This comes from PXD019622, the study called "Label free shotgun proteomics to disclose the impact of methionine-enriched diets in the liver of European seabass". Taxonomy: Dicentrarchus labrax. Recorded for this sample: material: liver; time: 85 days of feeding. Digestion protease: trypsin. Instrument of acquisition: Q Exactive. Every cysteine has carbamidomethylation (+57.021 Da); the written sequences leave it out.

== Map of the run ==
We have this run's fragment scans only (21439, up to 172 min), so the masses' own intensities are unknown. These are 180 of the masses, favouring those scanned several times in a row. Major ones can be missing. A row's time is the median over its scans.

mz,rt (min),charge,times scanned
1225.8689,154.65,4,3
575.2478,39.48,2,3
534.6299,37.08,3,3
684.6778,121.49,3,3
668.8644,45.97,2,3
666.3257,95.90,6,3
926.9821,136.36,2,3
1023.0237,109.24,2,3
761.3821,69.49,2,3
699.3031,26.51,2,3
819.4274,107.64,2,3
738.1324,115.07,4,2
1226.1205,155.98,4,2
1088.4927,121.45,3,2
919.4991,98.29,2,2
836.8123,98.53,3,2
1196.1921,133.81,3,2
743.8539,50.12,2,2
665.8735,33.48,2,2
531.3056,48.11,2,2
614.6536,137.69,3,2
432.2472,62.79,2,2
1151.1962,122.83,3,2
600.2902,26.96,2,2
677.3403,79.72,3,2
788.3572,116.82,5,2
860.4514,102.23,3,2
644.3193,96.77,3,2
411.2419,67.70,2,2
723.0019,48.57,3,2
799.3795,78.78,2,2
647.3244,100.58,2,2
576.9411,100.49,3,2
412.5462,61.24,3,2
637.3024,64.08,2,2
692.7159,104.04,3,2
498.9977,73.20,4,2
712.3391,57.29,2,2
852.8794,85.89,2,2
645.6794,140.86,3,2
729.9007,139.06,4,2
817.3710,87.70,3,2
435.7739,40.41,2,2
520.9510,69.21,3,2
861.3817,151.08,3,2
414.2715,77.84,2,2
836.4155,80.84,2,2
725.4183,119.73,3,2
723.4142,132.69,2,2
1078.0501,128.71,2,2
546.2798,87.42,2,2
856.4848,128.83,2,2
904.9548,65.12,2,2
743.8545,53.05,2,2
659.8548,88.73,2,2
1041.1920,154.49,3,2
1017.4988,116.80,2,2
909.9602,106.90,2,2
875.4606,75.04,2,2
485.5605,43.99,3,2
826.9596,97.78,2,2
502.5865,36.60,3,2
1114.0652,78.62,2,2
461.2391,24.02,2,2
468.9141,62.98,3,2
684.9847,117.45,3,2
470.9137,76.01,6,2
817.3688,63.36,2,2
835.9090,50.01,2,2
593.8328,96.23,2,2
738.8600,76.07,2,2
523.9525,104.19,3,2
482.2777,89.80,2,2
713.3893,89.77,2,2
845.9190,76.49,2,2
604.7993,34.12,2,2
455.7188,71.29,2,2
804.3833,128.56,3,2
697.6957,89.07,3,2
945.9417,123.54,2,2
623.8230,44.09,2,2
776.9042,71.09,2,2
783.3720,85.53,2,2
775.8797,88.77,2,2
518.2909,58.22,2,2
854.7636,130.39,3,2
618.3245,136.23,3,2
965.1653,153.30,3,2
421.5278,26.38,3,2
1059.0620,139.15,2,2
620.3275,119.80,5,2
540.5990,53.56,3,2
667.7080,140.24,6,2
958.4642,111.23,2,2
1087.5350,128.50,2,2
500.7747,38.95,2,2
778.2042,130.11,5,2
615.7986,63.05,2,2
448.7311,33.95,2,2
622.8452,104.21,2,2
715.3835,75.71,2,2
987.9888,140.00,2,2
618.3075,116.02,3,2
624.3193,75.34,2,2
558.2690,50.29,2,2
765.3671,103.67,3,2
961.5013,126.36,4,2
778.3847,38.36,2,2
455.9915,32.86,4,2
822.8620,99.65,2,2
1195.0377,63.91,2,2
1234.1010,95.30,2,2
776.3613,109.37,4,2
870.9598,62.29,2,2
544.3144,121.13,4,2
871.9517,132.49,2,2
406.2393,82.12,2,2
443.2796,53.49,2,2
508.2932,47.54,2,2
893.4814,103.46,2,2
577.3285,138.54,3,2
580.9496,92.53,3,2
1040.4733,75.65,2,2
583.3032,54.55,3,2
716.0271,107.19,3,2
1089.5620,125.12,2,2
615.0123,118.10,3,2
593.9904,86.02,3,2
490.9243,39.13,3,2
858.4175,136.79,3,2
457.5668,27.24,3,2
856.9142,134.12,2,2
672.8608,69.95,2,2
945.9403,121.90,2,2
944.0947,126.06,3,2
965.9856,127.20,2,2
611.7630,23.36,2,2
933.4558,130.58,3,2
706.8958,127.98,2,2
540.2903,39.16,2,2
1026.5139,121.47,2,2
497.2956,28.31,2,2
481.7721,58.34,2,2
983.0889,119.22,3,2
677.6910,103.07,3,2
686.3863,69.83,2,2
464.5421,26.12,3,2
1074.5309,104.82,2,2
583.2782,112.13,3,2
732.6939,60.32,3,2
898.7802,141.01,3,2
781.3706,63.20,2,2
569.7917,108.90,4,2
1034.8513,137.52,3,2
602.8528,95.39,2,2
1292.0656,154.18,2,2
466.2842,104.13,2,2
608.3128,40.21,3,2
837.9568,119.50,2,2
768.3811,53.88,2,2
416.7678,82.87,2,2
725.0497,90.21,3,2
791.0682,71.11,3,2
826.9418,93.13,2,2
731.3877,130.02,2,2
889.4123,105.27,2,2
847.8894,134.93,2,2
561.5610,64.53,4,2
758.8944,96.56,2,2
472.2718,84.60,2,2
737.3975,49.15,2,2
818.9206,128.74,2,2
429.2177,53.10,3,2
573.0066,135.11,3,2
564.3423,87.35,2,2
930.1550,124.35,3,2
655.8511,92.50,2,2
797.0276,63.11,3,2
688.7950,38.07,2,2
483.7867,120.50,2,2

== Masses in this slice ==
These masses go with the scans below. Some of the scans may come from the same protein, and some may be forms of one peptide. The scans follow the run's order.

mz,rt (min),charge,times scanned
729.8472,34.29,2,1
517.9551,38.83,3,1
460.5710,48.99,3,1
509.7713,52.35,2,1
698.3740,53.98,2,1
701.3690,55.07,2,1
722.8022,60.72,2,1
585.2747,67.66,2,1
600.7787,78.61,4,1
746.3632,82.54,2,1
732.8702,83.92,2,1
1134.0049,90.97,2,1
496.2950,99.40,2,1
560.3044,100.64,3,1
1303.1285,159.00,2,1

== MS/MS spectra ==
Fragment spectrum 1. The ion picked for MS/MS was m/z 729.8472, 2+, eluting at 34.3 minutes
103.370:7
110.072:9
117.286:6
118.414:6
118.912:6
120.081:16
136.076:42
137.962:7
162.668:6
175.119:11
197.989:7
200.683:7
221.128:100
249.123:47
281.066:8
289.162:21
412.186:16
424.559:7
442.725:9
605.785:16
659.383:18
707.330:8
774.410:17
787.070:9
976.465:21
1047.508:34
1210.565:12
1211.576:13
Ranking: no confident match

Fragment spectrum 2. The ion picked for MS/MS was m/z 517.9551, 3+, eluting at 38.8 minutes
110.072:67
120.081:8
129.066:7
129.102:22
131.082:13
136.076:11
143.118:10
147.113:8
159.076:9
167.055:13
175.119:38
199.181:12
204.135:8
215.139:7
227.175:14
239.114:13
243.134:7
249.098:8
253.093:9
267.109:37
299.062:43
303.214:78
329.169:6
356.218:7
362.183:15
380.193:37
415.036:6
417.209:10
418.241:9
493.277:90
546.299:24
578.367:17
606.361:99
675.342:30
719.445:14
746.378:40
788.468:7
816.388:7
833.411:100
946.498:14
Ranking:
#1 HEILLISAEQDKR | very strong, 99%
From: Vigilin (hdlbpa, A0A8C4IMB9)
Labelled peaks: 110.072 -> H immonium, 131.082 -> internal-SA-CO, 159.076 -> internal-SA, 175.119 -> y1, 199.181 -> internal-IL-CO, 215.139 -> internal-EI-CO, 227.175 -> internal-IL, 239.114 -> a2, 243.134 -> internal-EI, 249.098 -> b2-H2O, 267.109 -> b2, 303.214 -> y2, 329.169 -> y5-H2O^2, 356.218 -> internal-EIL, 362.183 -> b3-H2O, 380.193 -> b3, 417.209 -> y7^2, 418.241 -> y3, 493.277 -> b4, 546.299 -> y4, 578.367 -> a5, 606.361 -> b5, 675.342 -> y5, 719.445 -> b6, 746.378 -> y6, 788.468 -> b7-H2O, 816.388 -> y7-NH3, 833.411 -> y7, 946.498 -> y8

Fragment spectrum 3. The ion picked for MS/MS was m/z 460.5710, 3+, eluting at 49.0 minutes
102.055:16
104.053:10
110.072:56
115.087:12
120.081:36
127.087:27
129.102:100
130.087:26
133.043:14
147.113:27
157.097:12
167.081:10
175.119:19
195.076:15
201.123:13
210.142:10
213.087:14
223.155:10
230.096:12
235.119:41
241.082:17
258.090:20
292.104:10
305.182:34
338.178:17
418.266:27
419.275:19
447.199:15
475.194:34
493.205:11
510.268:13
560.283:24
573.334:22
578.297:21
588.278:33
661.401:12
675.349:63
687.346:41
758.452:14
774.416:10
Ranking:
#1 EEPHIVPCIGTK | very strong, 99%
From: Cytochrome c oxidase subunit 5B, mitochondrial (LOC127376010, A0A8P4GI33)
Labelled peaks: 102.055 -> a1, 110.072 -> H immonium, 129.102 -> y1-H2O, 130.087 -> y1-NH3, 133.043 -> C(cam) immonium, 147.113 -> y1, 201.123 -> y4-NH3^2, 230.096 -> internal-PC-CO, 235.119 -> internal-PH, 241.082 -> b2-H2O, 258.090 -> internal-PC, 305.182 -> y3, 338.178 -> y6^2, 418.266 -> y4, 475.194 -> b4-H2O, 493.205 -> b4, 560.283 -> y5-H2O, 578.297 -> y5, 588.278 -> b5-H2O, 675.349 -> y6, 687.346 -> b6-H2O, 774.416 -> y7

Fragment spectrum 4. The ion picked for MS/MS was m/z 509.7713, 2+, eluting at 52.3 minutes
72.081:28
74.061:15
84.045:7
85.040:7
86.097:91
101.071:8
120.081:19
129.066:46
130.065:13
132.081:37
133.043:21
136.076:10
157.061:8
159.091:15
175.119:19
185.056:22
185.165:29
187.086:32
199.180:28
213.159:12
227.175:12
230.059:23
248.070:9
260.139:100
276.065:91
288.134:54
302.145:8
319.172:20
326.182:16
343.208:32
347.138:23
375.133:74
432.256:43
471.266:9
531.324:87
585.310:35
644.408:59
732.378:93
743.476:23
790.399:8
Ranking:
#1 CDVIVISGR | very strong, 99%
From: Vigilin (hdlbpa, A0A8C4IMB9)
Labelled peaks: 72.081 -> V immonium, 86.097 -> L/I immonium, 133.043 -> a1, 175.119 -> y1, 185.165 -> internal-VI-CO, 213.159 -> internal-VI, 248.070 -> a2, 276.065 -> b2, 302.145 -> y3-NH3, 319.172 -> y3, 347.138 -> a3, 375.133 -> b3, 432.256 -> y4, 531.324 -> y5, 644.408 -> y6, 743.476 -> y7

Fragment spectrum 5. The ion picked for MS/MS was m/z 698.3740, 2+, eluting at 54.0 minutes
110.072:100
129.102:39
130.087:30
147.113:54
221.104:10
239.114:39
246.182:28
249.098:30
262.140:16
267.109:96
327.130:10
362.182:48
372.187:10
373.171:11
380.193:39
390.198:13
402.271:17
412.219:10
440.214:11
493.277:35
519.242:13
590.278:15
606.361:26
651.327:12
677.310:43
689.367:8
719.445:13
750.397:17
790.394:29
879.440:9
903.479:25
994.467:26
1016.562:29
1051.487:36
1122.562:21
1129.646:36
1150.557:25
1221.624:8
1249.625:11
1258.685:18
Relative to scan 2, the neutral mass is about 156.11 Da lighter. Recurring here: that scan's b2, b3, b4, b5 and b6. Moved by the same mass: that scan's y4 to 390.198 (y3 here), y5 to 519.242 (y4 here), y6 to 590.278 (y5 here), y7 to 677.310 (y6 here), y8 to 790.394 (y7 here).
Ranking:
#1 HEILLISAEQDK | strong, 90%
From: Vigilin (hdlbpa, A0A8C4IMB9)
Labelled peaks: 110.072 -> H immonium, 129.102 -> y1-H2O, 130.087 -> y1-NH3, 147.113 -> y1, 239.114 -> a2, 249.098 -> b2-H2O, 262.140 -> y2, 267.109 -> b2, 362.182 -> b3-H2O, 372.187 -> y3-H2O, 373.171 -> y3-NH3, 380.193 -> b3, 390.198 -> y3, 493.277 -> b4, 519.242 -> y4, 590.278 -> y5, 606.361 -> b5, 677.310 -> y6, 689.367 -> parent-H2O^2, 719.445 -> b6, 790.394 -> y7, 903.479 -> y8, 1016.562 -> y9, 1129.646 -> y10, 1258.685 -> y11

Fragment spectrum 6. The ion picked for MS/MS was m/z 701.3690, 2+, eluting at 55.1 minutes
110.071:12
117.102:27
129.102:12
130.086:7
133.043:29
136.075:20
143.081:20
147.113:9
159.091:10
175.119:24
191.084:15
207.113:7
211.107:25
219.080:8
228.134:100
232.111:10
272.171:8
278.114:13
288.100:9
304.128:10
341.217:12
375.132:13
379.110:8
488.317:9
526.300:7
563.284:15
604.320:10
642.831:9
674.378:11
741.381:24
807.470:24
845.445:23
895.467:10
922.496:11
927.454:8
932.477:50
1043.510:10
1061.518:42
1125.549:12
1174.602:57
Ranking:
#1 VQIESGNGEVTLR | very strong, 99%
From: Complement component c3-1 (C3, F8R8R0)
Labelled peaks: 175.119 -> y1, 211.107 -> b2-NH3, 228.134 -> b2, 341.217 -> b3, 488.317 -> y4, 642.831 -> y12-H2O^2, 674.378 -> y6, 845.445 -> y8, 932.477 -> y9, 1043.510 -> y10-H2O, 1061.518 -> y10, 1174.602 -> y11
Likely interfering peptide: SMCVDPAIHLEK (2+, m/z 700.34): 147.113 -> y1, 219.080 -> b2, 379.110 -> b3, 526.300 -> y4, 807.470 -> y7, 922.496 -> y8

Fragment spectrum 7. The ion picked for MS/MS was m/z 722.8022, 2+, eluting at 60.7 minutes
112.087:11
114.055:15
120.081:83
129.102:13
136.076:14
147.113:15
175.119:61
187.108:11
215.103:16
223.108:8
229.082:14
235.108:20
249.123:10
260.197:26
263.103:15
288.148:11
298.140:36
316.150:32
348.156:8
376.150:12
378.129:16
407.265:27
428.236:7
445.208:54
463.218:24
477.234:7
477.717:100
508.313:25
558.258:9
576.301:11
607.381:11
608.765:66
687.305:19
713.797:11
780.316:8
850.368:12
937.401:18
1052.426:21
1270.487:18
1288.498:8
Ranking:
#1 [+42.0106]-ADFDSYEERDR | very strong, 99%
From: Eukaryotic translation initiation factor 4H (eif4h, A0A8P4KRR1)
Labelled peaks: 112.087 -> R-NH3 immonium, 114.055 -> b1, 120.081 -> F immonium, 136.076 -> Y immonium, 175.119 -> y1, 229.082 -> b2, 235.108 -> internal-DF-CO, 263.103 -> internal-DF, 348.156 -> a3, 376.150 -> b3, 378.129 -> internal-DFD, 428.236 -> y3-H2O, 477.717 -> y7^2, 558.258 -> y4-NH3, 608.765 -> y9^2, 687.305 -> y5-NH3, 713.797 -> parent-H2O^2, 850.368 -> y6-NH3, 937.401 -> y7-NH3, 1052.426 -> y8-NH3, 1270.487 -> b10

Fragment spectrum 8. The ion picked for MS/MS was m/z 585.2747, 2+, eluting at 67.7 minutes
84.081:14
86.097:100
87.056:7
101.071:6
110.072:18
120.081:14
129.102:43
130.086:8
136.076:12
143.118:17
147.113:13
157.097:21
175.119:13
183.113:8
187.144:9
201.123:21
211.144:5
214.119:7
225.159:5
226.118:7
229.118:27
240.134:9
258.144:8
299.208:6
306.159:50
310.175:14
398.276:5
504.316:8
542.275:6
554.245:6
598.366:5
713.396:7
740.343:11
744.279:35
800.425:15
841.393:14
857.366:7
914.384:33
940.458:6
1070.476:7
Ranking:
#1 VGVGICYDMR | very strong, 99%
From: omega-amidase (A0A8P4GG50)
Labelled peaks: 86.097 -> L/I immonium, 129.102 -> a2, 136.076 -> Y immonium, 157.097 -> b2, 175.119 -> y1, 214.119 -> internal-GVG, 306.159 -> y2, 744.279 -> y5, 857.366 -> y6, 914.384 -> y7, 1070.476 -> y9
Likely interfering peptide: LDVTSVEDYK (2+, m/z 584.79): 147.113 -> y1, 229.118 -> b2, 310.175 -> y2, 554.245 -> y4, 740.343 -> y6, 841.393 -> y7, 940.458 -> y8

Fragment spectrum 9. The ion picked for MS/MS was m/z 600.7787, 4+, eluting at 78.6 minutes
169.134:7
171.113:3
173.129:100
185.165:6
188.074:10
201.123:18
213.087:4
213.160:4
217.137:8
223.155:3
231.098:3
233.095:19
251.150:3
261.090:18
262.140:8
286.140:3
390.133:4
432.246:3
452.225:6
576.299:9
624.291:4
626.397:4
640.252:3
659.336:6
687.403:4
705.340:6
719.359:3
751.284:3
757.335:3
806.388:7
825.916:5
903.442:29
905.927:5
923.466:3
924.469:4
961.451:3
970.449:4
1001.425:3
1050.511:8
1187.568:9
Ranking:
#1 SIMEECGGVHIHFPTEGSGIDK | very strong, 99%
From: Vigilin (hdlbpa, A0A8C4IMB9)
Labelled peaks: 171.113 -> internal-GI, 173.129 -> a2, 201.123 -> b2, 213.087 -> internal-TE-H2O, 223.155 -> internal-HI-CO, 231.098 -> internal-TE, 233.095 -> internal-ME-CO, 251.150 -> internal-HI, 261.090 -> internal-ME, 262.140 -> y2, 286.140 -> internal-GID, 390.133 -> internal-MEE, 432.246 -> y4, 452.225 -> y9^2, 576.299 -> y6, 705.340 -> y7, 719.359 -> y13^2, 806.388 -> y8, 825.916 -> y16^2, 903.442 -> y9, 905.927 -> y17^2, 961.451 -> y18-H2O^2, 970.449 -> y18^2, 1050.511 -> y10, 1187.568 -> y11

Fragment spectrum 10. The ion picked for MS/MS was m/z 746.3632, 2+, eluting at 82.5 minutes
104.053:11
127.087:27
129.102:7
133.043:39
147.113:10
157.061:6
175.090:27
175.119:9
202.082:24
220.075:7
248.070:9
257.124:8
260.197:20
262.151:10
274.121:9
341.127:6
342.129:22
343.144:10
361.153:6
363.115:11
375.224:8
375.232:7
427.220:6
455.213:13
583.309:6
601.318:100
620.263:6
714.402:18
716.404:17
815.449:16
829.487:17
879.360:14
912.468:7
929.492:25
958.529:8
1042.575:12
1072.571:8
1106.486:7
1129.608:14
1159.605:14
Ranking:
#1 AMCSLNTLPEDLK | very strong, 99%
From: Presequence protease, mitochondrial (pitrm1, A0A8C4ICH9)
Labelled peaks: 104.053 -> M immonium, 129.102 -> y1-H2O, 133.043 -> C(cam) immonium, 147.113 -> y1, 175.090 -> a2, 220.075 -> internal-CS-CO, 248.070 -> internal-CS, 260.197 -> y2, 342.129 -> internal-PED, 343.144 -> internal-CSL-H2O, 361.153 -> internal-CSL, 363.115 -> b3, 375.224 -> y3, 455.213 -> internal-LPED, 583.309 -> y5-H2O, 601.318 -> y5, 714.402 -> y6, 815.449 -> y7, 912.468 -> y8-NH3, 929.492 -> y8, 1042.575 -> y9, 1129.608 -> y10

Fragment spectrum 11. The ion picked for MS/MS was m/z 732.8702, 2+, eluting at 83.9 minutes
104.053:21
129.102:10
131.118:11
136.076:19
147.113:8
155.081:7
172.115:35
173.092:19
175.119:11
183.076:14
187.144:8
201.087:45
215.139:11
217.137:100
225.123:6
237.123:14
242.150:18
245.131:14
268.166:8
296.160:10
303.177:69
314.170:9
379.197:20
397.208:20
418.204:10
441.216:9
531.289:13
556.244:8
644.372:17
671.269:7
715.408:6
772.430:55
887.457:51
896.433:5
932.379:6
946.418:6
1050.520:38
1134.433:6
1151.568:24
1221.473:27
Ranking:
#1 EALTYDGALLDQR | very strong, 99%
From: Eukaryotic translation initiation factor 4H (eif4h, A0A8P4KRR1)
Labelled peaks: 136.076 -> Y immonium, 173.092 -> a2, 175.119 -> y1, 183.076 -> b2-H2O, 187.144 -> internal-LT-CO, 201.087 -> b2, 215.139 -> internal-LT, 242.150 -> internal-GAL, 296.160 -> b3-H2O, 303.177 -> y2, 314.170 -> b3, 397.208 -> b4-H2O, 418.204 -> y3, 531.289 -> y4, 644.372 -> y5, 715.408 -> y6, 772.430 -> y7, 887.457 -> y8, 1050.520 -> y9, 1151.568 -> y10
Likely interfering peptide: MISSDNFDDYMK (2+, m/z 733.30): 147.113 -> y1, 245.131 -> b2, 441.216 -> y3, 556.244 -> y4, 671.269 -> y5, 932.379 -> y7, 1134.433 -> y9, 1221.473 -> y10

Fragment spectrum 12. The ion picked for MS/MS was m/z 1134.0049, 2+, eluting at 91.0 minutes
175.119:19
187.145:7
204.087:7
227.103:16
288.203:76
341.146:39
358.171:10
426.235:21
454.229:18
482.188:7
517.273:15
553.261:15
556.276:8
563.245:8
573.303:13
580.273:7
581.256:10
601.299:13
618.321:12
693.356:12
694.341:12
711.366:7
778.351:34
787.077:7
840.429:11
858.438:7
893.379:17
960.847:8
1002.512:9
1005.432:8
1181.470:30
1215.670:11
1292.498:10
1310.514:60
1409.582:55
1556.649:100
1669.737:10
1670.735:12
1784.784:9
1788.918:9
Ranking:
#1 VGTPENIFVECQDCTGGDIR | very strong, 99%
From: Complement component c3-1 (C3, F8R8R0)
Labelled peaks: 175.119 -> y1, 227.103 -> internal-PE, 288.203 -> y2, 341.146 -> internal-PEN, 454.229 -> internal-PENI, 517.273 -> y5, 580.273 -> b6-H2O, 581.256 -> b6-NH3, 601.299 -> y6-NH3, 618.321 -> y6, 693.356 -> b7-H2O, 694.341 -> b7-NH3, 711.366 -> b7, 778.351 -> y7, 840.429 -> b8-H2O, 858.438 -> b8, 893.379 -> y8, 1005.432 -> y17^2, 1181.470 -> y10, 1292.498 -> y11-H2O, 1310.514 -> y11, 1409.582 -> y12, 1556.649 -> y13, 1669.737 -> y14, 1670.735 -> y14 13C

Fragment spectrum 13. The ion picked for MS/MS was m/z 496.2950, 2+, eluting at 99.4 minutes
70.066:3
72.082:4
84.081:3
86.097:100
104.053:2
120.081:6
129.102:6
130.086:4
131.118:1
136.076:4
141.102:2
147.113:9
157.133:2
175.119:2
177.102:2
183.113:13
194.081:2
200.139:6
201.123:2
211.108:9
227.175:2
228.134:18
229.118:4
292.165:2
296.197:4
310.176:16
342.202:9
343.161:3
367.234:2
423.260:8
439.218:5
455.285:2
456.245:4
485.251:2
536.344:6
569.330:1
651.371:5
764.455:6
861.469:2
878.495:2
Ranking:
#1 LNLDILYK | very strong, 99%
From: Complement component c3-1 (C3, F8R8R0)
Labelled peaks: 84.081 -> K-NH3 immonium, 86.097 -> L/I immonium, 129.102 -> y1-H2O, 130.086 -> y1-NH3, 136.076 -> Y immonium, 147.113 -> y1, 200.139 -> a2, 201.123 -> internal-LD-CO, 211.108 -> b2-NH3, 227.175 -> internal-IL, 228.134 -> b2, 229.118 -> internal-LD, 292.165 -> y2-H2O, 310.176 -> y2, 342.202 -> internal-LDI, 343.161 -> internal-NLD, 423.260 -> y3, 439.218 -> b4-NH3, 455.285 -> internal-LDIL, 456.245 -> b4, 536.344 -> y4, 569.330 -> b5, 651.371 -> y5, 764.455 -> y6, 861.469 -> y7-NH3, 878.495 -> y7

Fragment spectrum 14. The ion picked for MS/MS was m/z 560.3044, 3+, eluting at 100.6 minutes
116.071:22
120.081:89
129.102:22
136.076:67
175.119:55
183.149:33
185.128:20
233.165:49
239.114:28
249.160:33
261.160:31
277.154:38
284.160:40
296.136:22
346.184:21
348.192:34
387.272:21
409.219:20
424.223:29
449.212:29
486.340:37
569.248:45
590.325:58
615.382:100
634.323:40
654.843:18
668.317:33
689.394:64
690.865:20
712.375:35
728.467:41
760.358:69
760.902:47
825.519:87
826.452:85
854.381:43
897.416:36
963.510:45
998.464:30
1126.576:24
Ranking:
#1 THGICVADPLEVIVR | very strong, 99%
From: Complement component c3-1 (C3, F8R8R0)
Labelled peaks: 175.119 -> y1, 239.114 -> b2, 296.136 -> b3, 387.272 -> y3, 409.219 -> b4, 486.340 -> y4, 569.248 -> b5, 615.382 -> y5, 668.317 -> b6, 728.467 -> y6, 825.519 -> y7, 854.381 -> b8

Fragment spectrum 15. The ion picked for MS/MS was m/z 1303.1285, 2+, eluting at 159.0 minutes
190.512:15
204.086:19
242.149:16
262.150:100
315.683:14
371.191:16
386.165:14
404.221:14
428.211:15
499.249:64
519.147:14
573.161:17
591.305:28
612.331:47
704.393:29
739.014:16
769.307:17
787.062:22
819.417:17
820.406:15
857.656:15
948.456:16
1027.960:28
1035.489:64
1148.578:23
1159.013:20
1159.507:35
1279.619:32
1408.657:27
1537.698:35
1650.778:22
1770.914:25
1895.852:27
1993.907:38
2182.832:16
Ranking:
#1 DAIQAIVDELEEMISEDITLDSR | very strong, 99%
From: Vigilin (hdlbpa, A0A8C4IMB9)
Labelled peaks: 242.149 -> internal-IQ, 262.150 -> y2, 428.211 -> b4, 499.249 -> b5, 591.305 -> y5, 612.331 -> b6, 704.393 -> y6, 819.417 -> y7, 948.456 -> y8, 1035.489 -> y9, 1148.578 -> y10, 1279.619 -> y11, 1408.657 -> y12, 1537.698 -> y13, 1650.778 -> y14, 1993.907 -> y17

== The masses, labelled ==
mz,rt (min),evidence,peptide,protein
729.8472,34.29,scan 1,unknown,-
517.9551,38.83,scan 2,HEILLISAEQDKR,hdlbpa
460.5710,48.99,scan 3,EEPHIVPCIGTK,"Cytochrome c oxidase subunit 5B, mitochondrial (A0A8P4GI33)"
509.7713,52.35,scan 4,CDVIVISGR,hdlbpa
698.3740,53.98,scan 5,HEILLISAEQDK,hdlbpa
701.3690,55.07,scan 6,VQIESGNGEVTLR,Complement component c3-1 (F8R8R0)
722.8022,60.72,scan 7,[+42.0106]-ADFDSYEERDR,eif4h
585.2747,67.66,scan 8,VGVGICYDMR,omega-amidase (A0A8P4GG50)
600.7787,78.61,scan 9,SIMEECGGVHIHFPTEGSGIDK,hdlbpa
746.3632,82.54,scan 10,AMCSLNTLPEDLK,pitrm1
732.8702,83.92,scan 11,EALTYDGALLDQR,eif4h
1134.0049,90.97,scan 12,VGTPENIFVECQDCTGGDIR,Complement component c3-1 (F8R8R0)
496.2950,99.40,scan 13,LNLDILYK,Complement component c3-1 (F8R8R0)
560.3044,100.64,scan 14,THGICVADPLEVIVR,Complement component c3-1 (F8R8R0)
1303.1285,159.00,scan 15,DAIQAIVDELEEMISEDITLDSR,hdlbpa

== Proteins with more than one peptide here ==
- Scans 2, 4, 5, 9 and 15: 5 peptides of Vigilin (hdlbpa, A0A8C4IMB9). These scans cover residues 208-220, 676-697, 945-953 and 1110-1132 of its 1280 residues.
- Scans 6, 12, 13 and 14: 4 peptides of Complement component c3-1 (C3, F8R8R0). These scans cover residues 37-56, 297-309, 803-817 and 1192-1199 of its 1653 residues.
- Scans 7 and 11: 2 peptides of Eukaryotic translation initiation factor 4H (eif4h, A0A8P4KRR1). These scans cover residues 2-12 and 102-114 of its 273 residues.